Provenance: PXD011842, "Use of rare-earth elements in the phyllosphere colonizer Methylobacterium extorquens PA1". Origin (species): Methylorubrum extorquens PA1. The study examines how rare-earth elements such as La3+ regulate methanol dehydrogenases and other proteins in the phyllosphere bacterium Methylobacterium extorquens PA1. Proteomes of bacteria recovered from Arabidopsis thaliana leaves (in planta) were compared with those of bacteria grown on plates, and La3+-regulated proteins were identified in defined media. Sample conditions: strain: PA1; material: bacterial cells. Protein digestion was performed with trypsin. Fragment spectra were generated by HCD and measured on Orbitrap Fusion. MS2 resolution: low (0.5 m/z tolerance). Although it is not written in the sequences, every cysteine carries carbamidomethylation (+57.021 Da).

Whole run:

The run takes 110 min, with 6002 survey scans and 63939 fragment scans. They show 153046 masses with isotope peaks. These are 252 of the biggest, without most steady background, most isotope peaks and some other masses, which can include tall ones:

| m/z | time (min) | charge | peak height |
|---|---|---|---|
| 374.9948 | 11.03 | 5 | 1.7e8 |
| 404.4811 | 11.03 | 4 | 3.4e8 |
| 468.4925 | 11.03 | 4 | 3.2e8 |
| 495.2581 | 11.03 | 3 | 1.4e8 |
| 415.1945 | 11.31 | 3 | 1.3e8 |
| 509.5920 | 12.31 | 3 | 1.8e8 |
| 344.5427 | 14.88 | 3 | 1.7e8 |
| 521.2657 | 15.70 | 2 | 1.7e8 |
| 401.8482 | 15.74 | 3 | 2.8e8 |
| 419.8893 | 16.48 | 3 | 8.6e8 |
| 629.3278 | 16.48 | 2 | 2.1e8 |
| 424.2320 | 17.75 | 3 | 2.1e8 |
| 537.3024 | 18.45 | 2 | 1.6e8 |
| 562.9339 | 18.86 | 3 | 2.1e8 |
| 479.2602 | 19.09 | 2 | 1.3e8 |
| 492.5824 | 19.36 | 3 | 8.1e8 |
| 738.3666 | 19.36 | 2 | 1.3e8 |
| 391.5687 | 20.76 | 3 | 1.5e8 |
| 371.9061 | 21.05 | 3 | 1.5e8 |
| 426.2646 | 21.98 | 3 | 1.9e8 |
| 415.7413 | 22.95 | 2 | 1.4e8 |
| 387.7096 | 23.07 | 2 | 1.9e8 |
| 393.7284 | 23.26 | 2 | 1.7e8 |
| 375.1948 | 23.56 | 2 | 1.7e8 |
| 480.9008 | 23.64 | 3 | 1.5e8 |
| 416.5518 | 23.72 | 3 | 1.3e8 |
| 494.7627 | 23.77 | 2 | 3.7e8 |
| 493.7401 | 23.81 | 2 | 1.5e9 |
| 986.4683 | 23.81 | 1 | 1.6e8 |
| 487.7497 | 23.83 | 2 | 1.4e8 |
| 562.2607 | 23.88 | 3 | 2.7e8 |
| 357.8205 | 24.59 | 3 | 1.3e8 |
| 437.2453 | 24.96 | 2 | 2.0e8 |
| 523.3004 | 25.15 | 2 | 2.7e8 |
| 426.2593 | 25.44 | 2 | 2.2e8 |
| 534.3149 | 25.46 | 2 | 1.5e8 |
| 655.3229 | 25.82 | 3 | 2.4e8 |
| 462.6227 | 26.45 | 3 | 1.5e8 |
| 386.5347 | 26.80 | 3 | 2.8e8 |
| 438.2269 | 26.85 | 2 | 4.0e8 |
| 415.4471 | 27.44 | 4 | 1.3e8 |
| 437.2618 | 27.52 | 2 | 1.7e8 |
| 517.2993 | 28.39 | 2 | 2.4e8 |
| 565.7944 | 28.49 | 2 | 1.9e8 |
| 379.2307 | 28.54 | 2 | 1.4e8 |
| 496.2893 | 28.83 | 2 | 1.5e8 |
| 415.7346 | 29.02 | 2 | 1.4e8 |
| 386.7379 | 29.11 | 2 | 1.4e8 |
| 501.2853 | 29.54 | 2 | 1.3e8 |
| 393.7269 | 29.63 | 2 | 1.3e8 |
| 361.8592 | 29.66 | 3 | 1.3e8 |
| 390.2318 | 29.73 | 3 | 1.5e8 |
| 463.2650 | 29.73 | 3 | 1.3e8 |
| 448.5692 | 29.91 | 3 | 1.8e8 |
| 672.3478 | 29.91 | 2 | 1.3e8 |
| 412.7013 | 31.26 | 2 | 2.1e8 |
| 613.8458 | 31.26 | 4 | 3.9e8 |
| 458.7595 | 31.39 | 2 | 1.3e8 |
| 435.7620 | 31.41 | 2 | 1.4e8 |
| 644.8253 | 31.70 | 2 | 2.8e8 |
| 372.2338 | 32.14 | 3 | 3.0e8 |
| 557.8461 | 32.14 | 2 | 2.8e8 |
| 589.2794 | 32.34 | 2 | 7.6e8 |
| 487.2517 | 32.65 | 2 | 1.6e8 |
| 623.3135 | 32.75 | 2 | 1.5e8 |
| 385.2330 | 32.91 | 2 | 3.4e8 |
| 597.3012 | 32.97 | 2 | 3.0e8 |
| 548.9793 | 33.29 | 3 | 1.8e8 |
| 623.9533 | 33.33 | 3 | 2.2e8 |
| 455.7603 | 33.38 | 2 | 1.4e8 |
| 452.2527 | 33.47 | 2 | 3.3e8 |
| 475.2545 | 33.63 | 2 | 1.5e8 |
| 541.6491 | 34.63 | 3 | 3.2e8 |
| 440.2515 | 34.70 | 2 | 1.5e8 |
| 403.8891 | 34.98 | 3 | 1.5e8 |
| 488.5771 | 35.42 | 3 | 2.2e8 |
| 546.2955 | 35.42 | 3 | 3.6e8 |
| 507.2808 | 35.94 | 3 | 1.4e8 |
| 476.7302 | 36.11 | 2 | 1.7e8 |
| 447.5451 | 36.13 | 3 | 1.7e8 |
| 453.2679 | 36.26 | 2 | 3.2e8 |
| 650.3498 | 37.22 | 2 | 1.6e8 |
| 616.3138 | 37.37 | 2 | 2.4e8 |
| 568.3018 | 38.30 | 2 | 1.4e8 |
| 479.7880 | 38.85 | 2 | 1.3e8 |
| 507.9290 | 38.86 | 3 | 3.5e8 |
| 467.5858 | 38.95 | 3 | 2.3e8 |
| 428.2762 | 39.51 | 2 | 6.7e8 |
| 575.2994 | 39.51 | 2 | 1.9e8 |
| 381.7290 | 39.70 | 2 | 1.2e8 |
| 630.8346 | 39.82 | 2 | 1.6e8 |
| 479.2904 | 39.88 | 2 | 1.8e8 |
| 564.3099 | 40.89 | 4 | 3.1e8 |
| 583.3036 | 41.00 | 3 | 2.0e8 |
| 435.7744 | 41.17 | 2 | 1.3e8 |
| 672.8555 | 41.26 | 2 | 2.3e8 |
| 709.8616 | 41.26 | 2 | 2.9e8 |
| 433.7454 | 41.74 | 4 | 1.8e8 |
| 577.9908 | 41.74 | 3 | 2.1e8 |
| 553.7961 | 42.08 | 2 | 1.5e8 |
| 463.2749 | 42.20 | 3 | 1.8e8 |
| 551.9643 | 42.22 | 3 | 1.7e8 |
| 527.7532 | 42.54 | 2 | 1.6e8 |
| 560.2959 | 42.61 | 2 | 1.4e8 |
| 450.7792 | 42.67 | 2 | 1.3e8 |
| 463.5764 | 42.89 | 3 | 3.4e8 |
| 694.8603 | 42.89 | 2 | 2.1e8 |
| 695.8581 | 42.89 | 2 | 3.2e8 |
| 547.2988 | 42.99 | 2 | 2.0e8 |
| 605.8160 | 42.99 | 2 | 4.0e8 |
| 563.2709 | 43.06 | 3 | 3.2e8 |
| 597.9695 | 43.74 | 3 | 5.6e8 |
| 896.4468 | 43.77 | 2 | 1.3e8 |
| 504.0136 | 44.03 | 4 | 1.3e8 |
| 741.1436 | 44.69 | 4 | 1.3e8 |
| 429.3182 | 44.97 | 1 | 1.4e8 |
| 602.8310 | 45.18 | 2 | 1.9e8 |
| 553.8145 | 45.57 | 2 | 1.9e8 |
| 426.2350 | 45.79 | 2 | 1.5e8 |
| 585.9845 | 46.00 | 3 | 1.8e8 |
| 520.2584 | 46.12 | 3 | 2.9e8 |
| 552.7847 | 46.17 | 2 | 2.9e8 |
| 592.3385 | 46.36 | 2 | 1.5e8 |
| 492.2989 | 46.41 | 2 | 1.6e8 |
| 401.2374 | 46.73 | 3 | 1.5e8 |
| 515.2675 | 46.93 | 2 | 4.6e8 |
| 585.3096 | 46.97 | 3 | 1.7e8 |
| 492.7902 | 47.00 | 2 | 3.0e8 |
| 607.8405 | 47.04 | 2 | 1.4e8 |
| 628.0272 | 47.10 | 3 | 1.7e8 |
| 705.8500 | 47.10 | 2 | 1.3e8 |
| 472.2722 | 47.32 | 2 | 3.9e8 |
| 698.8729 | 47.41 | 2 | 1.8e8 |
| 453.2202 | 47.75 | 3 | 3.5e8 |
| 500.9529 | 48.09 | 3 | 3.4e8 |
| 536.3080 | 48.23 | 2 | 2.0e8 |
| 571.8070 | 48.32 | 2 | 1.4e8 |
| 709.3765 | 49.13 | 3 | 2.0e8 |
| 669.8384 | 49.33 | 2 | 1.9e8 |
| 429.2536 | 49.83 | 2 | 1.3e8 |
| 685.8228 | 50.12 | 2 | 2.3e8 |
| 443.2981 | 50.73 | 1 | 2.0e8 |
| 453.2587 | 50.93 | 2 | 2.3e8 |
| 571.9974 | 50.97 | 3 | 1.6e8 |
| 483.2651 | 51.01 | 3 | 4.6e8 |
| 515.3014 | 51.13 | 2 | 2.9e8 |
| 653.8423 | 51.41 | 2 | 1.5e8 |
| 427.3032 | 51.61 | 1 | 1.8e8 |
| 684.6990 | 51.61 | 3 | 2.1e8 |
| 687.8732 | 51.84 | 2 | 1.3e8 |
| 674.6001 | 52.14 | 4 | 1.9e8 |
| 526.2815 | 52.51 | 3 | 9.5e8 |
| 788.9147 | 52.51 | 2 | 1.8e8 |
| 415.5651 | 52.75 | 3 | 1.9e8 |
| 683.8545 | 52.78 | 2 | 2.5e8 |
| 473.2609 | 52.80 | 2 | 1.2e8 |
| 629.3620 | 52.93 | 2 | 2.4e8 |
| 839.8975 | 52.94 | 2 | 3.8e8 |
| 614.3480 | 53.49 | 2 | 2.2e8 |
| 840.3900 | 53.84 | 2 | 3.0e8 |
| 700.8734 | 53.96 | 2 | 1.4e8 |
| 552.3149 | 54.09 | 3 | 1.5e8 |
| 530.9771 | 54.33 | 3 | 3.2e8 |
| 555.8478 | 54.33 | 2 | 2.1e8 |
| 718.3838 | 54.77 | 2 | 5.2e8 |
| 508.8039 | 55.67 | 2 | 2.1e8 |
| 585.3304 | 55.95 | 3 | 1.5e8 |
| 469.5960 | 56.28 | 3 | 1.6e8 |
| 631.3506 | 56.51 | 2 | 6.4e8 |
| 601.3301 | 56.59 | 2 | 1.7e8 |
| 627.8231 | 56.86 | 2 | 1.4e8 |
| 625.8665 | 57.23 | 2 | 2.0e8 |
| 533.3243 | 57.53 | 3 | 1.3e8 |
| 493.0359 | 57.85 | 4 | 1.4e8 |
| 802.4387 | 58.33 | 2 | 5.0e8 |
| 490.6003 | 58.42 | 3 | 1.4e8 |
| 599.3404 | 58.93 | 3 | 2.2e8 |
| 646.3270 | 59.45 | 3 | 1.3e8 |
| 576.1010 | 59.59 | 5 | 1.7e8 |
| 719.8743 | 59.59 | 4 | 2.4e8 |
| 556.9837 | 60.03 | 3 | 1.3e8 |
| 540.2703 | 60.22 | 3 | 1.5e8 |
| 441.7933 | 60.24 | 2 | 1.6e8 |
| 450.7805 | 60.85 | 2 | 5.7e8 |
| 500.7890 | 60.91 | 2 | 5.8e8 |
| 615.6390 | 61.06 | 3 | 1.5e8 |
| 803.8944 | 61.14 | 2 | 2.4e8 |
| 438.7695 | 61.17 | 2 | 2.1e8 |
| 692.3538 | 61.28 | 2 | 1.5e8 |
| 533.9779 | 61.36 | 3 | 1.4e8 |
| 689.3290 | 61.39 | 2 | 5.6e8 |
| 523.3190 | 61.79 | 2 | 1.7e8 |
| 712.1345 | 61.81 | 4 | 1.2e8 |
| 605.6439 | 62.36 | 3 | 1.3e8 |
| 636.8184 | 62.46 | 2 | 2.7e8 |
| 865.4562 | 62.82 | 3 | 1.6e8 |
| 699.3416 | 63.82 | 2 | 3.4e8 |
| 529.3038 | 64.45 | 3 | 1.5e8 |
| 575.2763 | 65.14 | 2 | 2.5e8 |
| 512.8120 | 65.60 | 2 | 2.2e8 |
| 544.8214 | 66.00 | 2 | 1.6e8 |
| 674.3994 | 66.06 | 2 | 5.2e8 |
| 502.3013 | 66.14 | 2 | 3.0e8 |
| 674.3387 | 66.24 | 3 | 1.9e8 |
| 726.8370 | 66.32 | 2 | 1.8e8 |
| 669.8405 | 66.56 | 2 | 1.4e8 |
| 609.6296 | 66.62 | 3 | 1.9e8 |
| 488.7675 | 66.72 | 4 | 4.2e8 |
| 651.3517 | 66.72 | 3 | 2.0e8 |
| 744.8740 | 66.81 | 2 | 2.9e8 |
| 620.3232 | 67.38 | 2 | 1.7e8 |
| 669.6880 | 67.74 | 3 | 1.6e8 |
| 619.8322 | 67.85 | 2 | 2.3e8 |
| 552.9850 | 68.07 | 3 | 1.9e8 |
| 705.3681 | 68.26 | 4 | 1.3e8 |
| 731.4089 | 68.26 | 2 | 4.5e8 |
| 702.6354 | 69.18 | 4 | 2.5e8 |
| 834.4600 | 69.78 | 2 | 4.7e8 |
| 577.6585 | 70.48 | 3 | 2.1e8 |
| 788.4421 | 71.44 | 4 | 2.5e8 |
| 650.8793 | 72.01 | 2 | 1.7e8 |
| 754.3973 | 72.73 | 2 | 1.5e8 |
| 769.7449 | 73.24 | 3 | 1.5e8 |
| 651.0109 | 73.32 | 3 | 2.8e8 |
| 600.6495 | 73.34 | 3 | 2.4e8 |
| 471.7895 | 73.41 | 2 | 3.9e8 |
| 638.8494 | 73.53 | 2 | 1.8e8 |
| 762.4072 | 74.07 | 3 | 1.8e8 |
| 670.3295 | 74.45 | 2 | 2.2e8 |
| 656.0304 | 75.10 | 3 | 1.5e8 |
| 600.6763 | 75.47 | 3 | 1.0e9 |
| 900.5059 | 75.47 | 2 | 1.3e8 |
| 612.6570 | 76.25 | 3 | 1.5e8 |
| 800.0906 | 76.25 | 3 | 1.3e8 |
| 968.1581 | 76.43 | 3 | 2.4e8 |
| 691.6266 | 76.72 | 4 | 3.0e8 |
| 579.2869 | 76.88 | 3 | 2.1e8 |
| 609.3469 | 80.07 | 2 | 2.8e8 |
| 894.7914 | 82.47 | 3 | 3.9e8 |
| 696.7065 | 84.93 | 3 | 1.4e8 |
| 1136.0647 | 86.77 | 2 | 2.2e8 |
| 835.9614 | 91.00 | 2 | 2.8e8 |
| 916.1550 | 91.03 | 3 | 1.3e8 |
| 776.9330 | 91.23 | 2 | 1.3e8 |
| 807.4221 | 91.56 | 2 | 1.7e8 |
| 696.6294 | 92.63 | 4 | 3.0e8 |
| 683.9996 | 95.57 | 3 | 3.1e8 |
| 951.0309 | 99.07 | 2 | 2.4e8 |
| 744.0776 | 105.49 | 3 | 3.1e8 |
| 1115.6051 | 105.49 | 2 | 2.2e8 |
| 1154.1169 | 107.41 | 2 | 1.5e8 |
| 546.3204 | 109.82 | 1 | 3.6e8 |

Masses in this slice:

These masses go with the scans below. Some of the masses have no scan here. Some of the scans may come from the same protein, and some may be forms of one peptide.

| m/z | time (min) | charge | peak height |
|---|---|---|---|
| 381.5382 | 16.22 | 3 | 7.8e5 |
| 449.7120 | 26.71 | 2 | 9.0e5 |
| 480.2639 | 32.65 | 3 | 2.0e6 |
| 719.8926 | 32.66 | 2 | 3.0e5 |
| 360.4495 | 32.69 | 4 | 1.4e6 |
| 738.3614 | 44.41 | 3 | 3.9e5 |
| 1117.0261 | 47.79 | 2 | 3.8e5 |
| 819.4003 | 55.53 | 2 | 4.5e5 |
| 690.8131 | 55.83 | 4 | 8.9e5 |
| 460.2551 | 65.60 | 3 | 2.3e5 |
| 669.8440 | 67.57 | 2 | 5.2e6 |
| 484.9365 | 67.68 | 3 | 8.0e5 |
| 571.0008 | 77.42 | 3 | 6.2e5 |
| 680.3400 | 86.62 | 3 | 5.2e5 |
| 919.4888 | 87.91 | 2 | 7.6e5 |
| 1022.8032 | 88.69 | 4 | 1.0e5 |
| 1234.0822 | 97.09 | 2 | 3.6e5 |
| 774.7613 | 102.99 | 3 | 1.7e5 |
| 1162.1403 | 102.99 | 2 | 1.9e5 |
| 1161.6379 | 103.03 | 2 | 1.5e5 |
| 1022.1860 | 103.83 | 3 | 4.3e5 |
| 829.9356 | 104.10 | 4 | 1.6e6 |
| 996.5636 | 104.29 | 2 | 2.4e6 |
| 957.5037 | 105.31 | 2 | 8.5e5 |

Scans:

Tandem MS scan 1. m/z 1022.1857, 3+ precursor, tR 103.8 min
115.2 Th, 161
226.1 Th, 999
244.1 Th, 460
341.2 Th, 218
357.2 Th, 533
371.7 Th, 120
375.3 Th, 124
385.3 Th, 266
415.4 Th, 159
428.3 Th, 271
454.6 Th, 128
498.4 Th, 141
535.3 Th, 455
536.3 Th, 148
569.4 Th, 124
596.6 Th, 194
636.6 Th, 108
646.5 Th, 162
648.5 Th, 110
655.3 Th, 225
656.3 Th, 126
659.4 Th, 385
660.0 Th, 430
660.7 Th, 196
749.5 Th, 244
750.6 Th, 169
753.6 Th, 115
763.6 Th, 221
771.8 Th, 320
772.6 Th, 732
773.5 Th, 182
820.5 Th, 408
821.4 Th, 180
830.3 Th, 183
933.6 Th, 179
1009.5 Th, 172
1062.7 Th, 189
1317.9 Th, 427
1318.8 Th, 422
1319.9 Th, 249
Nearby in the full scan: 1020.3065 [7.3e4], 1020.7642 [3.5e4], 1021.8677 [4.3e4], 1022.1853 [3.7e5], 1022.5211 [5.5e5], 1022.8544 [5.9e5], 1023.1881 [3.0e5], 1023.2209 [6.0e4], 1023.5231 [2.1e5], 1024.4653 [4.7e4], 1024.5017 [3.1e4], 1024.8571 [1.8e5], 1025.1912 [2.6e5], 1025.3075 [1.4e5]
Interpretation: GWLAGGLDPAAVTVVDPQPSAEIATLCAER
Estimated confidence: fairly confident, 90%
Source protein: Pyrroline-5-carboxylate reductase (proC, B7KZT2, Methylorubrum extorquens)
Fragment annotation: b(2)-H2O+ (226.1) | b(2)+ (244.1) | b(3)+ (357.2) | y(3)+ (375.3) | b(4)+ (428.3) | y(4)+ (535.3) | y(4)+ M+1 (536.3) | y(5)+ (648.5) | b(7)+ (655.3) | b(7)+ M+1 (656.3) | y(12)++ (659.4) | y(6)+ (749.5) | y(7)+ (820.5) | y(7)+ M+1 (821.4) | y(8)+ (933.6) | b(11)+ (1009.5) | y(9)+ (1062.7) | y(12)+ (1317.9) | y(12)+ M+1 (1318.8)

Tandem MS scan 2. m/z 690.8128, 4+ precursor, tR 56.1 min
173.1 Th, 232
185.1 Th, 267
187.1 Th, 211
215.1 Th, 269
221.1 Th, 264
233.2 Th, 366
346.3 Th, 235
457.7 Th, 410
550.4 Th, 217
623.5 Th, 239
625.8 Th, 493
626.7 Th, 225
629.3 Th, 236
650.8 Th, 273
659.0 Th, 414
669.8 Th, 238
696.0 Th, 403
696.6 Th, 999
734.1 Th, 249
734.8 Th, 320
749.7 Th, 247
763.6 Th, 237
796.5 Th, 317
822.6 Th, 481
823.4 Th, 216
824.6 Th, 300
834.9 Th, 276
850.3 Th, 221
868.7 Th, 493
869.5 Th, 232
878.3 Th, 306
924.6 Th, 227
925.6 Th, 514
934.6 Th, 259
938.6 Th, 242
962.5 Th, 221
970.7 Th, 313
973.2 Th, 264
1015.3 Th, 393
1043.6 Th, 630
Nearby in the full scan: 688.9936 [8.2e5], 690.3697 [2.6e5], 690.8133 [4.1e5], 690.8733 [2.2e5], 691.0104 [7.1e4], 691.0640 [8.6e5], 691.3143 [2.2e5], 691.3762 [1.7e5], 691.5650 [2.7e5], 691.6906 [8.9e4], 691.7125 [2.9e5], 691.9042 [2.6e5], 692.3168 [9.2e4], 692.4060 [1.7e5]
Interpretation: unassigned

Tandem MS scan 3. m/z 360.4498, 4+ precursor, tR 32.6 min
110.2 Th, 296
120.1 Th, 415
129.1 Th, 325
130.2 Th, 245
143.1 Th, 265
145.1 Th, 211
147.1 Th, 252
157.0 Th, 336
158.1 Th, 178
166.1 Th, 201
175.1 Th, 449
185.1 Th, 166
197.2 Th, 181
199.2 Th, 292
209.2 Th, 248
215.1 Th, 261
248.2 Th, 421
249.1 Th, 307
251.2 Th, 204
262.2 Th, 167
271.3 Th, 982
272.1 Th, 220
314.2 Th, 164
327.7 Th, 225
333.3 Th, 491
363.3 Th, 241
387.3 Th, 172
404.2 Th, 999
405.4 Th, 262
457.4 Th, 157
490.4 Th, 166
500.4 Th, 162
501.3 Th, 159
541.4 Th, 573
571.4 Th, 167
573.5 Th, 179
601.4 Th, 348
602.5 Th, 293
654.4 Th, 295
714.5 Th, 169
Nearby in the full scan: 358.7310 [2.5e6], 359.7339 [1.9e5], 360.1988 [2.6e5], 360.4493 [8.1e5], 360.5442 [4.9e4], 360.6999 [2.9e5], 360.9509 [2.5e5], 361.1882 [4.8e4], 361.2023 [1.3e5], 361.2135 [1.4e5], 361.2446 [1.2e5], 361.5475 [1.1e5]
Interpretation: ALRDDTILHATGR
Estimated confidence: confident, 99%
Source protein: Blue-light-activated histidine kinase (TK0001_2423, A0A1P8QRY5, Methylorubrum extorquens)
Fragment annotation: imm H (110.2) | a(2)+ or y(1)-H2O+ (157.0) | y(1)+ (175.1) | b(2)+ (185.1) | y(2)-NH3+ (215.1) | y(5)++ (271.3) | y(6)++ or b(6)-H2O++ (327.7) | y(3)+ (333.3) | y(4)-NH3+ (387.3) | y(4)+ (404.2) | y(4)+ M+1 (405.4) | y(5)+ (541.4) | b(5)+ (571.4) | y(6)+ (654.4)

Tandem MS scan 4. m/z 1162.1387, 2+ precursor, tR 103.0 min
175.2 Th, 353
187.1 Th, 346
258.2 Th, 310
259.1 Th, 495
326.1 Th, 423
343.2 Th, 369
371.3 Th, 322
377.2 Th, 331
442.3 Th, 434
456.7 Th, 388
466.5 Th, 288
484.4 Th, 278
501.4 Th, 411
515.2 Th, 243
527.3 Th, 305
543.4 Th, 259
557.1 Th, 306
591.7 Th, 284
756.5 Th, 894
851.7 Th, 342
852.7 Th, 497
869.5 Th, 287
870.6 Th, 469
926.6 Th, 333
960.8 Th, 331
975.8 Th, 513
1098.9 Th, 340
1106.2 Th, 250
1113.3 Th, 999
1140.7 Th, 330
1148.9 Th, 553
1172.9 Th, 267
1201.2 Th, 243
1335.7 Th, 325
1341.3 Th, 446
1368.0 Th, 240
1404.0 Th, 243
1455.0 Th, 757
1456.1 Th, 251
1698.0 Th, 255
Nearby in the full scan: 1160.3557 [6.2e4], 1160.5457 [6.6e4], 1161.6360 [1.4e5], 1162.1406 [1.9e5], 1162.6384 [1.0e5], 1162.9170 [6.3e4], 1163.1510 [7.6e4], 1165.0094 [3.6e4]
Interpretation: GEALLAADGAPIGIVGVVQ(deam)DVTTR
Estimated confidence: tentative, 50%
Could also be: GEALLAADGAPIGIVGVVQDVTTR picked at isotope +1 - doubtful, 35%
A deamidated peptide is hard to tell from a heavier isotope of the unmodified one.
Source protein: Blue-light-activated histidine kinase (TK0001_2423, A0A1P8QRY5, Methylorubrum extorquens)
Fragment annotation (best match): y(1)+ (175.2) | b(2)+ (187.1) | b(3)+ (258.2) | b(4)+ (371.3) | y(3)+ (377.2) | b(5)-H2O+ (466.5) | b(5)+ (484.4) | y(5)+ (591.7) | b(10)-H2O+ (851.7) | b(10)+ (869.5) | y(9)+ (975.8) | y(14)+ (1455.0) | y(14)+ M+1 (1456.1) | y(17)+ (1698.0)

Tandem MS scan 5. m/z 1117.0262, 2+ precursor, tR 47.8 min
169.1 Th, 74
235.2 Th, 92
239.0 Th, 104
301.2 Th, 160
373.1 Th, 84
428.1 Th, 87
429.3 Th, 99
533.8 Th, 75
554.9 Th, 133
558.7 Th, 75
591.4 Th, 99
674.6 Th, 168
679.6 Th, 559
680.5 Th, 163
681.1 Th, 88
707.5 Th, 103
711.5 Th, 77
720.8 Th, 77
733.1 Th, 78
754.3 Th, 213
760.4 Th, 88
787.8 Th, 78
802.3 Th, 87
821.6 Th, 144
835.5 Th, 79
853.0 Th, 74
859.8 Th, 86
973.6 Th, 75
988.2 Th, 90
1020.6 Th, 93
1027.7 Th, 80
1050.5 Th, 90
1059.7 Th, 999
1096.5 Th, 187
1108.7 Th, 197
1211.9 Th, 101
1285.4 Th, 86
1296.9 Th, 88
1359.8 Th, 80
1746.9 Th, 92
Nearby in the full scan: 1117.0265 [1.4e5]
Interpretation: no reliable match

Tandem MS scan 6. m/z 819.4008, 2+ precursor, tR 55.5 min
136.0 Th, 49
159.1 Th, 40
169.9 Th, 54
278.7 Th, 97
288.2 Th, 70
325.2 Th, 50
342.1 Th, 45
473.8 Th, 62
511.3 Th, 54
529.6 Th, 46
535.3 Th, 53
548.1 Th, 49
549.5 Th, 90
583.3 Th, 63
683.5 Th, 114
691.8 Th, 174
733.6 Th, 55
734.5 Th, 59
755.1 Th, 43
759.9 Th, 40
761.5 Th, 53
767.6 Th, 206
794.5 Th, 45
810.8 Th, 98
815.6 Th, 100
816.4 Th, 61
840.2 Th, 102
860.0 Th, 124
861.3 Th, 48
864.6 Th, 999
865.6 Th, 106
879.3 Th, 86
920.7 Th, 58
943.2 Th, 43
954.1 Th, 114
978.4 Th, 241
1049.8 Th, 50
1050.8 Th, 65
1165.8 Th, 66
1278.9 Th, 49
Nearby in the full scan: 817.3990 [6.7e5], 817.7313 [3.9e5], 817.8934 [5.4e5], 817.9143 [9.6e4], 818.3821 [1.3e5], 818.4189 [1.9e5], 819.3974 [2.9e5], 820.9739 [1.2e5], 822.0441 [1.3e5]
Interpretation: TATSIDSFHEAFVGR
Estimated confidence: fairly confident, 90%
Source protein: Blue-light-activated histidine kinase (TK0001_2423, A0A1P8QRY5, Methylorubrum extorquens)
Fragment annotation: y(5)+ (549.5) | y(13)++ (733.6) | y(14)-H2O++ (759.9) | parent-H2O++ (810.8) | y(7)+ (815.6) | y(7)+ M+1 (816.4) | y(9)+ (1049.8)

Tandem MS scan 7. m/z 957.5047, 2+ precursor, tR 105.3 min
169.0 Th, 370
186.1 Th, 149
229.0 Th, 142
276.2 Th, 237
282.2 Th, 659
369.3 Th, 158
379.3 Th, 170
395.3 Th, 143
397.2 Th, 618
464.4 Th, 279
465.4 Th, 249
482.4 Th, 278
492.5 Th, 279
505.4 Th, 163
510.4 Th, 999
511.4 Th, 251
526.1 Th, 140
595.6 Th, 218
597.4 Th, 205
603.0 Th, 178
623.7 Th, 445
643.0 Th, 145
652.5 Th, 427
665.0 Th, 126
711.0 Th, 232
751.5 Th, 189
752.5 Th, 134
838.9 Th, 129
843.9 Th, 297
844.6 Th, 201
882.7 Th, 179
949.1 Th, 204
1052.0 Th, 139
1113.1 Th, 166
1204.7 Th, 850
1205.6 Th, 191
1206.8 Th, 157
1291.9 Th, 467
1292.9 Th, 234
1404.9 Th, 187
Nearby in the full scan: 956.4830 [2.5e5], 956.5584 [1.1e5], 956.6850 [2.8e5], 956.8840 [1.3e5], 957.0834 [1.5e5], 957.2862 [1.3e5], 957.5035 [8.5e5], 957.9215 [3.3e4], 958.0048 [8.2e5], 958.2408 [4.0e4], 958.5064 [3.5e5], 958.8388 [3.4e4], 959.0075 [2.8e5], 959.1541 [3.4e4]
Interpretation: DLPALLSPGDALVFNDTR
Estimated confidence: confident, 99%
Source protein: S-adenosylmethionine:tRNA ribosyltransferase-isomerase (queA, A9VX03, Methylorubrum extorquens)
Fragment annotation: b(2)+ (229.0) | y(2)+ (276.2) | a(4)+ (369.3) | b(4)-H2O+ (379.3) | b(4)+ (397.2) | a(5)+ (482.4) | b(5)-H2O+ (492.5) | y(4)+ (505.4) | b(5)+ (510.4) | b(5)+ M+1 (511.4) | y(9)++ (526.1) | a(6)+ (595.6) | y(11)++ (603.0) | b(6)+ (623.7) | y(5)+ (652.5) | y(6)+ (751.5) | y(16)++ (843.9) | y(11)+ (1204.7) | y(11)+ M+1 (1205.6) | y(12)+ (1291.9) | y(12)+ M+1 (1292.9) | y(13)+ (1404.9)

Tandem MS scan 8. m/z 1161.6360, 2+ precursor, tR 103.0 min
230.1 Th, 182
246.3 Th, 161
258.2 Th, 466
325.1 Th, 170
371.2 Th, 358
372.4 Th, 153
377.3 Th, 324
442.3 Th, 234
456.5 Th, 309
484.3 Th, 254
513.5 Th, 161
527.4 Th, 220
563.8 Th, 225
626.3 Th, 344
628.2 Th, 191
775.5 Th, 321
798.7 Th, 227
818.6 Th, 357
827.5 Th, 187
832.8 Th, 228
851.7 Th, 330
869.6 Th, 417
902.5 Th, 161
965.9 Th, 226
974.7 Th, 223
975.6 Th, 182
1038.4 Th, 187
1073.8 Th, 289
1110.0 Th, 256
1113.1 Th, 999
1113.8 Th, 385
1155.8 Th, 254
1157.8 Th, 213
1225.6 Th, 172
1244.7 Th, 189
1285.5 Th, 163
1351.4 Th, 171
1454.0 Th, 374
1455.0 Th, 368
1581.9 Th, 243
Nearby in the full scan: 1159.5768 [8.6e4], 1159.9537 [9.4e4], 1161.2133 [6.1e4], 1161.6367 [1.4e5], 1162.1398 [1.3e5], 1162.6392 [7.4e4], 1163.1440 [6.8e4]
Interpretation: GEALLAADGAPIGIVGVVQDVTTR
Estimated confidence: fairly confident, 90%
Source protein: Blue-light-activated histidine kinase (TK0001_2423, A0A1P8QRY5, Methylorubrum extorquens)
Fragment annotation: a(3)+ (230.1) | b(3)+ (258.2) | b(4)+ (371.2) | y(3)+ (377.3) | a(5)+ (456.5) | b(5)+ (484.3) | a(6)+ (527.4) | b(7)+ (626.3) | b(9)+ (798.7) | y(7)+ (818.6) | b(10)-H2O+ (851.7) | b(10)+ (869.6) | y(9)+ (974.7) | y(10)+ (1073.8) | y(12)-H2O+ (1225.6) | y(14)+ (1454.0) | y(14)+ M+1 (1455.0) | y(16)+ (1581.9)

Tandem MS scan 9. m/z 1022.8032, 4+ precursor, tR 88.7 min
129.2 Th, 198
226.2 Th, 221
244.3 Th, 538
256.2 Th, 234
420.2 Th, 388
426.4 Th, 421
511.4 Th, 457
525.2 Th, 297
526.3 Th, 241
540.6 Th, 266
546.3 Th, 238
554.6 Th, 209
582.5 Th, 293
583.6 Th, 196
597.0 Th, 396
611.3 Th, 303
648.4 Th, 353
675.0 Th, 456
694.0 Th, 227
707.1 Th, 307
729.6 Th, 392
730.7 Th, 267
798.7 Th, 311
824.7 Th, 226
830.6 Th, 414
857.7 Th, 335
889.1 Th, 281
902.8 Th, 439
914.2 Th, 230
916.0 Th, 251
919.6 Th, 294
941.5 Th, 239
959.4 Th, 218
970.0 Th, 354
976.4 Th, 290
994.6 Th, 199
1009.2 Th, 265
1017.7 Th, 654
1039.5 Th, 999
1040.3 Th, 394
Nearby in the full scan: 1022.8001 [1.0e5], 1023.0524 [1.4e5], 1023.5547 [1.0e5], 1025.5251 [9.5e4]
Interpretation: unknown

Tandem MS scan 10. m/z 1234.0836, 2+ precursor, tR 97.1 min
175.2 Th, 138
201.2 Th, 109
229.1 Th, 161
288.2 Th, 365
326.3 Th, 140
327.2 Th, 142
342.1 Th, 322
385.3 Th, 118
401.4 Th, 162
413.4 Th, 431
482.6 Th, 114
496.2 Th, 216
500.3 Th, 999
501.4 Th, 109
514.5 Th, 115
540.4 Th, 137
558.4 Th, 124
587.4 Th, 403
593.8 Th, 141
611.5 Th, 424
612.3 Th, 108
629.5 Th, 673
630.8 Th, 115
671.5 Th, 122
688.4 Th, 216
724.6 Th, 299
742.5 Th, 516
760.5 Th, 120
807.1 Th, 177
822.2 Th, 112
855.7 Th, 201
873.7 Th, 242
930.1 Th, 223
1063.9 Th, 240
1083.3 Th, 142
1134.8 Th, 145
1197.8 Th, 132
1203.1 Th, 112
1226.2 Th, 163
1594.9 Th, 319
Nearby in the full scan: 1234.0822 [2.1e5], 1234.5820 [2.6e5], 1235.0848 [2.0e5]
Interpretation: DLLASELMPYAESETETSPDLR
Estimated confidence: confident, 99%
Source protein: Blue-light-activated histidine kinase (TK0001_2423, A0A1P8QRY5, Methylorubrum extorquens)
Fragment annotation: y(1)+ (175.2) | a(2)+ (201.2) | b(2)+ (229.1) | y(2)+ (288.2) | b(3)+ (342.1) | a(4)+ or y(3)-H2O+ (385.3) | b(4)+ (413.4) | y(4)+ or b(5)+ (500.3) | y(5)+ (587.4) | b(6)-H2O+ (611.5) | b(6)-H2O+ M+1 (612.3) | b(6)+ (629.5) | y(6)-NH3+ (671.5) | y(6)+ (688.4) | b(7)-H2O+ (724.6) | b(7)+ (742.5) | b(8)+ (873.7) | y(19)++ (1063.9) | y(10)+ (1134.8) | y(14)+ (1594.9)

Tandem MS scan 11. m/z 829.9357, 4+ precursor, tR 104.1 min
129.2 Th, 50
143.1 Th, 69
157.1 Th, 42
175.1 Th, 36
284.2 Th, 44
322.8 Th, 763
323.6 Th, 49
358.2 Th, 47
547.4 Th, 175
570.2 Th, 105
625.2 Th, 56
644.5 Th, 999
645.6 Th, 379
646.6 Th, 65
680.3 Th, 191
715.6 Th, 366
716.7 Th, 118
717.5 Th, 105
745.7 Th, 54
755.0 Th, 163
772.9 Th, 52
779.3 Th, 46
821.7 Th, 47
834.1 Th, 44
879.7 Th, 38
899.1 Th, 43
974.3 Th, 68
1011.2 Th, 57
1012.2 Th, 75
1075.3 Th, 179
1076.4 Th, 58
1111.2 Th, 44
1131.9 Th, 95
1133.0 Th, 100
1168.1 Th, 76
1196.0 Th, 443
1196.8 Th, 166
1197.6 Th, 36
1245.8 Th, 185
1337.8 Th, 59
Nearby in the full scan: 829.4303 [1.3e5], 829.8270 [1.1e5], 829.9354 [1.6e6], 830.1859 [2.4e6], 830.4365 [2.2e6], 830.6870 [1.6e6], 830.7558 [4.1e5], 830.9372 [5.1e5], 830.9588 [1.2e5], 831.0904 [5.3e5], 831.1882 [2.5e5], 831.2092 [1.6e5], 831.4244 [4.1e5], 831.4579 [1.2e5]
Interpretation: GLLDGLLGHGSDLSADEVDRQLAGVLAPGESVR
Estimated confidence: fairly confident, 90%
Source protein: Cytoplasmic protein (BK022_19320, A0A1S1NXG1, Methylorubrum extorquens)
Fragment annotation: a(2)+ (143.1) | y(1)-H2O+ (157.1) | y(1)+ (175.1) | b(3)+ (284.2) | y(6)++ (322.8) | y(7)++ (358.2) | y(5)+ (547.4) | b(13)++ (625.2) | y(6)+ (644.5) | y(6)+ M+1 (645.6) | y(7)+ (715.6) | y(7)+ M+1 (716.7) | b(21)+++ (717.5) | b(22)+++ (755.0) | y(16)++ (834.1) | b(20)++ (1011.2) | y(30)+++ (1012.2) | b(21)++ (1075.3) | b(22)++ (1131.9) | b(24)++ (1196.0)

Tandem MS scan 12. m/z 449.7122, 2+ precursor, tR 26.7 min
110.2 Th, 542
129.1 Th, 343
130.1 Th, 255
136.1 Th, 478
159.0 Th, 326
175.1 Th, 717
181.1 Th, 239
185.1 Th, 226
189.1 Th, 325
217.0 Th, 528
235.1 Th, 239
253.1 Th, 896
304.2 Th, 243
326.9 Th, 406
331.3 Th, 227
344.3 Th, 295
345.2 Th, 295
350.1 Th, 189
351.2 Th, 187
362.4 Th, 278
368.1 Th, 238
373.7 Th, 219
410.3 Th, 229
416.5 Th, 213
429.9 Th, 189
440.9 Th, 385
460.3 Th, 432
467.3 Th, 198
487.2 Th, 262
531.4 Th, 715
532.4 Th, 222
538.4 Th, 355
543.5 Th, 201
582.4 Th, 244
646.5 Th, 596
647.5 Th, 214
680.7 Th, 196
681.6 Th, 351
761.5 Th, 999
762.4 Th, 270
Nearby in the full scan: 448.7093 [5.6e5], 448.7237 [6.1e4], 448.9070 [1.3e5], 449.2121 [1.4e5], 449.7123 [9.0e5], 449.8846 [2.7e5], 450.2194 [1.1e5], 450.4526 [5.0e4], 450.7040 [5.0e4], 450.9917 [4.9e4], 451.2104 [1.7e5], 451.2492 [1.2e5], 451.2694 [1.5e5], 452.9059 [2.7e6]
Interpretation: HDDGLWR
Estimated confidence: confident, 99%
Source protein: Blue-light-activated histidine kinase (TK0001_2423, A0A1P8QRY5, Methylorubrum extorquens)
Fragment annotation: imm W (159.0) | y(1)+ (175.1) | b(2)-H2O+ (235.1) | b(2)+ (253.1) | y(2)-NH3+ (344.3) | b(3)-H2O+ (350.1) | b(3)+ (368.1) | parent-H2O++ (440.9) | y(4)+ (531.4) | y(4)+ M+1 (532.4) | b(5)+ (538.4) | y(5)+ (646.5) | y(5)+ M+1 (647.5) | y(6)+ (761.5) | y(6)+ M+1 (762.4)

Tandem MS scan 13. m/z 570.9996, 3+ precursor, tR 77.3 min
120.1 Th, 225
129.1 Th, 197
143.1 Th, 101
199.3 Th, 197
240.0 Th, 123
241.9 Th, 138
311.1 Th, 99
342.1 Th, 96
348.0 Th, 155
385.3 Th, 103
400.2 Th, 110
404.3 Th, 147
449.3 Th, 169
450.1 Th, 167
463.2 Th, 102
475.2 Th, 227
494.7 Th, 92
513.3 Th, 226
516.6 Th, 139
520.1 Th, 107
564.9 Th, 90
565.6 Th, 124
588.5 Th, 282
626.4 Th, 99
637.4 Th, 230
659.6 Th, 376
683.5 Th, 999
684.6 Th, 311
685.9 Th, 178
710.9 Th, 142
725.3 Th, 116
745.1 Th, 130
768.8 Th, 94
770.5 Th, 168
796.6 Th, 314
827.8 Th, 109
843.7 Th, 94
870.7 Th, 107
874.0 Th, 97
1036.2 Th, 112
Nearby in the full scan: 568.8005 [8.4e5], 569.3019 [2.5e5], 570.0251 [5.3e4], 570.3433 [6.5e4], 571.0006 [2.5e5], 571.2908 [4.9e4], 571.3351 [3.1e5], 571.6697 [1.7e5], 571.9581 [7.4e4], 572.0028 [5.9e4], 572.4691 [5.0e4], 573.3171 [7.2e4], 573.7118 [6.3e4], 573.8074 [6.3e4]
Interpretation: RGADILGIQQAIAGSLK
Estimated confidence: confident, 99%
Source protein: Cytoplasmic protein (BK022_19320, A0A1S1NXG1, Methylorubrum extorquens)
Fragment annotation: y(1)-H2O+ or a(1)+ (129.1) | b(3)++ (143.1) | b(4)+ (400.2) | y(4)+ (404.3) | b(9)++ (463.2) | y(5)+ (475.2) | b(5)+ (513.3) | y(6)+ (588.5) | b(6)+ (626.4) | y(7)+ (659.6) | y(8)-NH3+ (770.5) | b(8)+ (796.6)

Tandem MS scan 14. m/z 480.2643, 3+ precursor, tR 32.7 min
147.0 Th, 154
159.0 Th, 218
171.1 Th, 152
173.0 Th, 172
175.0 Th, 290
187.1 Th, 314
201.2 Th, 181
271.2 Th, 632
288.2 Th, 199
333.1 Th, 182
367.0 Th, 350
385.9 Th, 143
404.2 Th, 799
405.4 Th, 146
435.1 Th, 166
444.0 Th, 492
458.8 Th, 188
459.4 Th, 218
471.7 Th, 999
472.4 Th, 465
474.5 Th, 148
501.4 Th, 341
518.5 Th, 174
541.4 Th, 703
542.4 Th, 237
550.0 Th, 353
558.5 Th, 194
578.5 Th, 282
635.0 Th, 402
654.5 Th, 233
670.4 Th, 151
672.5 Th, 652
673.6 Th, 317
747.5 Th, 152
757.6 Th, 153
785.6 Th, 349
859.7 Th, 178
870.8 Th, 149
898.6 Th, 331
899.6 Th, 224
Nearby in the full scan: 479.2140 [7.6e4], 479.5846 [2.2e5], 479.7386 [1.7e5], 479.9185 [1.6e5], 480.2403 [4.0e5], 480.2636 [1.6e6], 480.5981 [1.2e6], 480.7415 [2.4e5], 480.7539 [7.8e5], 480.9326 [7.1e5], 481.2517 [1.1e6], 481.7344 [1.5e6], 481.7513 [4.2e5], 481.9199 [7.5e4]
Same neutral mass as scan 3, in a different charge state and at about the same time. Recurring here: that scan's y(1)+, y(3)+, y(4)+, y(5)+, y(5)++ and y(6)+.
Interpretation: ALRDDTILHATGR
Estimated confidence: confident, 99%
Source protein: Blue-light-activated histidine kinase (TK0001_2423, A0A1P8QRY5, Methylorubrum extorquens)
Fragment annotation: b(3)++ (171.1) | y(1)+ (175.0) | y(5)++ (271.2) | y(3)+ (333.1) | y(10)+++ (367.0) | y(4)+ (404.2) | y(4)+ M+1 (405.4) | y(8)++ (435.1) | parent-H2O+++ (474.5) | b(9)++ (518.5) | y(5)+ (541.4) | y(5)+ M+1 (542.4) | y(10)++ (550.0) | y(6)+ (654.5) | b(6)+ (672.5) | b(6)+ M+1 (673.6) | b(7)+ (785.6) | b(8)+ (898.6) | b(8)+ M+1 (899.6)

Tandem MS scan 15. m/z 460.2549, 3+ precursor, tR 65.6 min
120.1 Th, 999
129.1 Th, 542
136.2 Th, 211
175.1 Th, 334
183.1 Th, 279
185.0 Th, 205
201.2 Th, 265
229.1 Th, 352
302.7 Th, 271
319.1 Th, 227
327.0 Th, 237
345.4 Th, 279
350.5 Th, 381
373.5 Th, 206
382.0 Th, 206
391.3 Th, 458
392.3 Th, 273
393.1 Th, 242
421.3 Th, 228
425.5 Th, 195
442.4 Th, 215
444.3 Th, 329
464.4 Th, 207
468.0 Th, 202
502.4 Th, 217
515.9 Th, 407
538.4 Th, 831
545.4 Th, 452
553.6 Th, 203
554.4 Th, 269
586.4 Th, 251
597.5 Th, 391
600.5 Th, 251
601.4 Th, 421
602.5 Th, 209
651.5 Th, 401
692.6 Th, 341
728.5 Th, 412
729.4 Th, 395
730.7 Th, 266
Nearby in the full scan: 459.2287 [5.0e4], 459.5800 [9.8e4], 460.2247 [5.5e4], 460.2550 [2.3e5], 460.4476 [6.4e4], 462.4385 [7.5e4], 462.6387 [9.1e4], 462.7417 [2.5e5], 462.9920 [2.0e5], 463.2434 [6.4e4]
Interpretation: VIRDLMIFTDR
Estimated confidence: confident, 99%
Source protein: Cytoplasmic protein (BK022_19320, A0A1S1NXG1, Methylorubrum extorquens)
Fragment annotation: imm F (120.1) | y(1)+ (175.1) | y(3)+ (391.3) | b(7)++ (421.3) | y(4)+ (538.4) | b(9)++ (545.4) | b(5)+ (597.5) | y(5)+ (651.5) | b(6)+ (728.5)

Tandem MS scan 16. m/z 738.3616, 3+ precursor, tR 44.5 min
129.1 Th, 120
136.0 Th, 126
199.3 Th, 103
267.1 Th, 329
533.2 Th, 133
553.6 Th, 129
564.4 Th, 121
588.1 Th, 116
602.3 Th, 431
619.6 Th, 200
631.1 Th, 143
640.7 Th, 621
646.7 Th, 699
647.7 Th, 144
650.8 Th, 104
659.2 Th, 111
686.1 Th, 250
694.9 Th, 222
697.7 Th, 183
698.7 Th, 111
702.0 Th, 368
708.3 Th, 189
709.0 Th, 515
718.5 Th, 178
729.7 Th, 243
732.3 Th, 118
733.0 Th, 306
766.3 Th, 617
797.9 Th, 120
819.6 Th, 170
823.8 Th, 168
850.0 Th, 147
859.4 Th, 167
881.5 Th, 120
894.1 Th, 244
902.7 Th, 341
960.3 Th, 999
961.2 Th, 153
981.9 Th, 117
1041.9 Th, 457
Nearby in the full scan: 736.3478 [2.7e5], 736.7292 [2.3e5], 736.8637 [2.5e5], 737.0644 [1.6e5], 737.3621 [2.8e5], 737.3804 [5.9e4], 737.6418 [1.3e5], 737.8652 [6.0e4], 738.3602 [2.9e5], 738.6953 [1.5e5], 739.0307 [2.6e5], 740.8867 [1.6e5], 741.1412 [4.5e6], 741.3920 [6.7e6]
Interpretation: MYDSADKGSRPADLSPALYR
Estimated confidence: confident, 99%
Source protein: Blue-light-activated histidine kinase (TK0001_2423, A0A1P8QRY5, Methylorubrum extorquens)
Fragment annotation: imm Y (136.0) | a(2)+ (267.1) | y(17)+++ or y(5)-NH3+ (602.3) | b(12)++ or y(18)+++ (640.7) | y(19)+++ (694.9) | b(13)++ (697.7) | y(13)++ (702.0) | y(14)++ (766.3) | b(15)++ (797.9) | y(7)+ (819.6) | y(15)++ (823.8) | y(16)-H2O++ (850.0) | y(16)++ (859.4) | y(17)++ (902.7) | y(18)++ (960.3) | y(19)++ (1041.9)

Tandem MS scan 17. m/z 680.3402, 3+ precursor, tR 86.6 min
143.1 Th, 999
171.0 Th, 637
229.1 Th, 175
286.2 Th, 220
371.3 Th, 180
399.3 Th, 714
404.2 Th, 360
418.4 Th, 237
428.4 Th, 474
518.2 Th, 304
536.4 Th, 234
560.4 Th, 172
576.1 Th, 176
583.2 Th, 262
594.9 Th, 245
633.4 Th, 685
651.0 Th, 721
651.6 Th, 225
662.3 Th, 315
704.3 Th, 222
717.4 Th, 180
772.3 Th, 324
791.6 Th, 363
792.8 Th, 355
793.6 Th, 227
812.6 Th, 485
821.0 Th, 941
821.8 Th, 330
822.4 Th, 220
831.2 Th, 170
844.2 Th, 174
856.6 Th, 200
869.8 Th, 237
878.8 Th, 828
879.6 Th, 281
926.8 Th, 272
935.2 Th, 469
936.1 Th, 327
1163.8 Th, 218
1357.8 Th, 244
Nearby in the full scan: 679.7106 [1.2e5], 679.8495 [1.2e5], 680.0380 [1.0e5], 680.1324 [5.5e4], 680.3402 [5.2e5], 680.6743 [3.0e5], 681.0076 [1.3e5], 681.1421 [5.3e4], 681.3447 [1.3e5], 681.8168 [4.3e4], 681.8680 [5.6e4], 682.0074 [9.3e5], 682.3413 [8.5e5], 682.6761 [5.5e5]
Interpretation: GLLDGLLGHGSDLSADEVDR
Estimated confidence: confident, 99%
Source protein: Cytoplasmic protein (BK022_19320, A0A1S1NXG1, Methylorubrum extorquens)
Fragment annotation: a(2)+ (143.1) | b(2)+ (171.0) | y(3)-H2O+ or a(4)+ (371.3) | b(4)+ (399.3) | y(4)+ (518.2) | y(5)+ (633.4) | y(12)++ (651.0) | y(6)+ (704.3) | y(7)+ (791.6) | y(16)++ (821.0) | y(17)-H2O++ (869.8) | y(17)++ (878.8) | y(18)++ (935.2) | y(11)+ (1163.8) | y(13)+ (1357.8)

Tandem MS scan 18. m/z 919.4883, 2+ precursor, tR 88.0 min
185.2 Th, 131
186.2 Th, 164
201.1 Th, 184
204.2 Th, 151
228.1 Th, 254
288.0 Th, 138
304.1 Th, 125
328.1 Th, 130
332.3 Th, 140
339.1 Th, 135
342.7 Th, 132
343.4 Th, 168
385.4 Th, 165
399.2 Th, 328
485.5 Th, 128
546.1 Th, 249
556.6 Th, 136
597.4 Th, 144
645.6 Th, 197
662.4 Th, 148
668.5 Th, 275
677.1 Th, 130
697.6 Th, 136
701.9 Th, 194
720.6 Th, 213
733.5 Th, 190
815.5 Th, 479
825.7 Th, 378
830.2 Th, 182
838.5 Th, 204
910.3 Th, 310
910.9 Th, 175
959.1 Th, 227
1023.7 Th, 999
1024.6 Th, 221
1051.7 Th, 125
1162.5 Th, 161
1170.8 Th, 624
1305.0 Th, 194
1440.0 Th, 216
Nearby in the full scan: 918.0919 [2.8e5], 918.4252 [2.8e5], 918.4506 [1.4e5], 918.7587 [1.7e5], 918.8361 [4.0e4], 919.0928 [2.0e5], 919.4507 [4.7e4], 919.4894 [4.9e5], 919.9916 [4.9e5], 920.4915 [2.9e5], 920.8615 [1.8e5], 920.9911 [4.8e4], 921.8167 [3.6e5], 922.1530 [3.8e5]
Interpretation: APDDPTAFPTPLVLAGAGK
Estimated confidence: fairly confident, 90%
Source protein: Pyrroline-5-carboxylate reductase (proC, B7KZT2, Methylorubrum extorquens)
Fragment annotation: y(2)-H2O+ (186.2) | y(2)+ (204.2) | y(4)+ (332.3) | y(5)-H2O+ (385.4) | b(4)+ (399.2) | b(6)+ (597.4) | b(7)+ (668.5) | y(15)++ (720.6) | b(8)+ (815.5) | y(9)+ (825.7) | parent-H2O++ (910.3) | y(11)+ (1023.7) | y(11)+ M+1 (1024.6) | y(12)+ (1170.8) | y(15)+ (1440.0)

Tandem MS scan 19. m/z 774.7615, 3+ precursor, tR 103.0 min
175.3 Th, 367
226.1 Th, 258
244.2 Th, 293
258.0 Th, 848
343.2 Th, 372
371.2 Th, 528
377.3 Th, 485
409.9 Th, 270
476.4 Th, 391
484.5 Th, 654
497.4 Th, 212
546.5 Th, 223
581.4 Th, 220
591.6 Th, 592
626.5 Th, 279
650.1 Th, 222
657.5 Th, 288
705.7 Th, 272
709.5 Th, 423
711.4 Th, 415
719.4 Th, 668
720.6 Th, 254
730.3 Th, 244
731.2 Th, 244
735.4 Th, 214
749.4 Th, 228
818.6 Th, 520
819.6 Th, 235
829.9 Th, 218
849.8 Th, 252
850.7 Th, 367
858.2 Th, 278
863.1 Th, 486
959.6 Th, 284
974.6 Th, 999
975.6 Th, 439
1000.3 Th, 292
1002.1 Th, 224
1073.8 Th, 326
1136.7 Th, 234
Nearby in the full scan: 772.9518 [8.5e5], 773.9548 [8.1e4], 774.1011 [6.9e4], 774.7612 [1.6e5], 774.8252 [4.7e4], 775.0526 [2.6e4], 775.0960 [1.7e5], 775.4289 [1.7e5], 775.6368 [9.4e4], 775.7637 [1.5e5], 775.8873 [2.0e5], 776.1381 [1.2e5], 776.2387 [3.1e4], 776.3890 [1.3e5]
Same neutral mass as scan 8, at another charge and at about the same time. Shared peaks include scan 8's b(3)+, b(4)+, b(5)+, b(7)+, y(3)+, y(7)+, y(9)+ and y(10)+.
Interpretation: GEALLAADGAPIGIVGVVQDVTTR
Estimated confidence: confident, 99%
Source protein: Blue-light-activated histidine kinase (TK0001_2423, A0A1P8QRY5, Methylorubrum extorquens)
Fragment annotation: y(1)+ (175.3) | b(3)+ (258.0) | b(4)+ (371.2) | y(3)+ (377.3) | y(7)++ (409.9) | y(4)+ (476.4) | b(5)+ (484.5) | y(5)+ (591.6) | b(7)+ (626.5) | y(6)+ (719.4) | y(7)+ (818.6) | y(7)+ M+1 (819.6) | y(9)+ (974.6) | y(9)+ M+1 (975.6) | y(10)+ (1073.8) | b(13)+ (1136.7)

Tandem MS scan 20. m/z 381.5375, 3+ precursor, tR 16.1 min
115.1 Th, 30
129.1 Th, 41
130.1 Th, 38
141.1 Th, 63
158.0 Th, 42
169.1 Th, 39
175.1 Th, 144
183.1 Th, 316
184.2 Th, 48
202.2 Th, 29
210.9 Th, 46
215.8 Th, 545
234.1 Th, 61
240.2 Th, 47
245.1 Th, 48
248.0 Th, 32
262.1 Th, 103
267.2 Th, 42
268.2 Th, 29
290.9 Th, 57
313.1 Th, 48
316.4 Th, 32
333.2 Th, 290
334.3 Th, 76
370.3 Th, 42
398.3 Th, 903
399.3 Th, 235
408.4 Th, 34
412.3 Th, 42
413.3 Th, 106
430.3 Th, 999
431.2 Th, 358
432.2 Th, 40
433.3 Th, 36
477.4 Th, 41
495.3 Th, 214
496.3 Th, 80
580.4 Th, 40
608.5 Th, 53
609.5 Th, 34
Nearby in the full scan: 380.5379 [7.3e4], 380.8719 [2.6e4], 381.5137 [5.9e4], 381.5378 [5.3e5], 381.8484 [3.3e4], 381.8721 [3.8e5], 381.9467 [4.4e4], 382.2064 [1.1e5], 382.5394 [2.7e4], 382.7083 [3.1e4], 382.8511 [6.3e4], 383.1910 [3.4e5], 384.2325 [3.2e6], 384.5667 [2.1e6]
Interpretation: AM(ox)PNLPASIGR
Estimated confidence: leaning, 75%
Could also be: something else - doubtful, 25%
Source protein: Pyrroline-5-carboxylate reductase (proC, B7KZT2, Methylorubrum extorquens), if the peptide is right
Fragment annotation: y(1)+ (175.1) | b(4)++ (215.8) | b(4)-NH3+ (413.3) | b(4)+ (430.3) | b(4)+ M+1 (431.2)

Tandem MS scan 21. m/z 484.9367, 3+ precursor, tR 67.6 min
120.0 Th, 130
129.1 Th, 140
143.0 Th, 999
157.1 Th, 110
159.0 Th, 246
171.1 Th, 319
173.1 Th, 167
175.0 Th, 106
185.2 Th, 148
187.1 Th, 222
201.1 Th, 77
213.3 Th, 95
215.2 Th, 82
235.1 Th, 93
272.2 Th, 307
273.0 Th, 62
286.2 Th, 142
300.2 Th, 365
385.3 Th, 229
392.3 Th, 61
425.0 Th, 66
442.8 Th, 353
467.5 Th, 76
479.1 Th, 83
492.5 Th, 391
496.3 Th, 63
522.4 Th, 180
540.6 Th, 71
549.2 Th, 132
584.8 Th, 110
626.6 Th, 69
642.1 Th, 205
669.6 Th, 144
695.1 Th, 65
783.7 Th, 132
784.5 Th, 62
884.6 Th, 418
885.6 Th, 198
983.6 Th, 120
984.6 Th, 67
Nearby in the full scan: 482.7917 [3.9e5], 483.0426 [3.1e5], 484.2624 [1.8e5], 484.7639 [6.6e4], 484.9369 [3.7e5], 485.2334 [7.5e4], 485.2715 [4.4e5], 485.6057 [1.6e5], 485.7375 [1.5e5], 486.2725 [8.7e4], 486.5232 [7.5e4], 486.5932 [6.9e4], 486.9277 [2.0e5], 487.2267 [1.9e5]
Interpretation: AVDALVTNFHLPR
Estimated confidence: confident, 99%
Source protein: S-adenosylmethionine:tRNA ribosyltransferase-isomerase (queA, A9VX03, Methylorubrum extorquens)
Fragment annotation: imm F (120.0) | a(2)+ (143.0) | y(1)-H2O+ (157.1) | b(2)+ (171.1) | y(1)+ (175.0) | y(2)+ (272.2) | b(3)+ (286.2) | y(3)+ (385.3) | y(6)++ (392.3) | y(7)++ (442.8) | parent-H2O+++ (479.1) | y(8)++ (492.5) | y(4)+ (522.4) | y(9)++ (549.2) | y(10)++ (584.8) | y(11)++ (642.1) | y(5)+ (669.6) | y(6)+ (783.7) | y(7)+ (884.6) | y(7)+ M+1 (885.6) | y(8)+ (983.6) | y(8)+ M+1 (984.6)

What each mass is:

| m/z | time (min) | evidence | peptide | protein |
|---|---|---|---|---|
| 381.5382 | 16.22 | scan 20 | AM(ox)PNLPASIGR (uncertain) | proC, if the peptide is right |
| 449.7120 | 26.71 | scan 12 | HDDGLWR | Blue-light-activated histidine kinase (A0A1P8QRY5) |
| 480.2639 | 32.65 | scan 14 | ALRDDTILHATGR | Blue-light-activated histidine kinase (A0A1P8QRY5) |
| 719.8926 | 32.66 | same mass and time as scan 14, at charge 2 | ALRDDTILHATGR | Blue-light-activated histidine kinase (A0A1P8QRY5) |
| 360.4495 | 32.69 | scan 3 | ALRDDTILHATGR | Blue-light-activated histidine kinase (A0A1P8QRY5) |
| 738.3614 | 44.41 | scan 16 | MYDSADKGSRPADLSPALYR | Blue-light-activated histidine kinase (A0A1P8QRY5) |
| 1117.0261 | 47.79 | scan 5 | unassigned | - |
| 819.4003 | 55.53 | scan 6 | TATSIDSFHEAFVGR | Blue-light-activated histidine kinase (A0A1P8QRY5) |
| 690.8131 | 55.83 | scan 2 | unassigned | - |
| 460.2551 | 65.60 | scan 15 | VIRDLMIFTDR | Cytoplasmic protein (A0A1S1NXG1) |
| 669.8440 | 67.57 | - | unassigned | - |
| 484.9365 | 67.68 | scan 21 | AVDALVTNFHLPR | queA |
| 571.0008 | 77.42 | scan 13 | RGADILGIQQAIAGSLK | Cytoplasmic protein (A0A1S1NXG1) |
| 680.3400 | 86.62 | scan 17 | GLLDGLLGHGSDLSADEVDR | Cytoplasmic protein (A0A1S1NXG1) |
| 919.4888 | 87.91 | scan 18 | APDDPTAFPTPLVLAGAGK | proC |
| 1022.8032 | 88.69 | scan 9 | unassigned | - |
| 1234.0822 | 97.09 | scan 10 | DLLASELMPYAESETETSPDLR | Blue-light-activated histidine kinase (A0A1P8QRY5) |
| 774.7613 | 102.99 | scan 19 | GEALLAADGAPIGIVGVVQDVTTR | Blue-light-activated histidine kinase (A0A1P8QRY5) |
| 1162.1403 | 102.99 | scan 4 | GEALLAADGAPIGIVGVVQ(deam)DVTTR (uncertain) | Blue-light-activated histidine kinase (A0A1P8QRY5) |
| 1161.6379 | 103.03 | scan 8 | GEALLAADGAPIGIVGVVQDVTTR | Blue-light-activated histidine kinase (A0A1P8QRY5) |
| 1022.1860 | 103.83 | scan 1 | GWLAGGLDPAAVTVVDPQPSAEIATLCAER | proC |
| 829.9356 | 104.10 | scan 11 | GLLDGLLGHGSDLSADEVDRQLAGVLAPGESVR | Cytoplasmic protein (A0A1S1NXG1) |
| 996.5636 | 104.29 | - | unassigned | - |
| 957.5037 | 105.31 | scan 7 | DLPALLSPGDALVFNDTR | queA |

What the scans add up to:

- Scans 1 and 18: 2 peptides of Pyrroline-5-carboxylate reductase (proC, B7KZT2, Methylorubrum extorquens). These scans cover residues 4-22 and 30-59 of its 277 residues. Scan 20 may belong here too.
- Scans 3, 4, 6, 8, 10, 12, 14, 16 and 19: 6 peptides of Blue-light-activated histidine kinase (TK0001_2423, A0A1P8QRY5, Methylorubrum extorquens). These scans cover residues 1-20, 217-240, 320-332, 336-342, 407-421 and 444-465 of its 583 residues.
- Scans 7 and 21: 2 peptides of S-adenosylmethionine:tRNA ribosyltransferase-isomerase (queA, A9VX03, Methylorubrum extorquens). These scans cover residues 44-61 and 305-317 of its 368 residues.
- Scans 11, 13, 15 and 17: 4 peptides of Cytoplasmic protein (BK022_19320, A0A1S1NXG1, Methylorubrum extorquens). These scans cover residues 2-34, 39-49 and 108-124 of its 124 residues.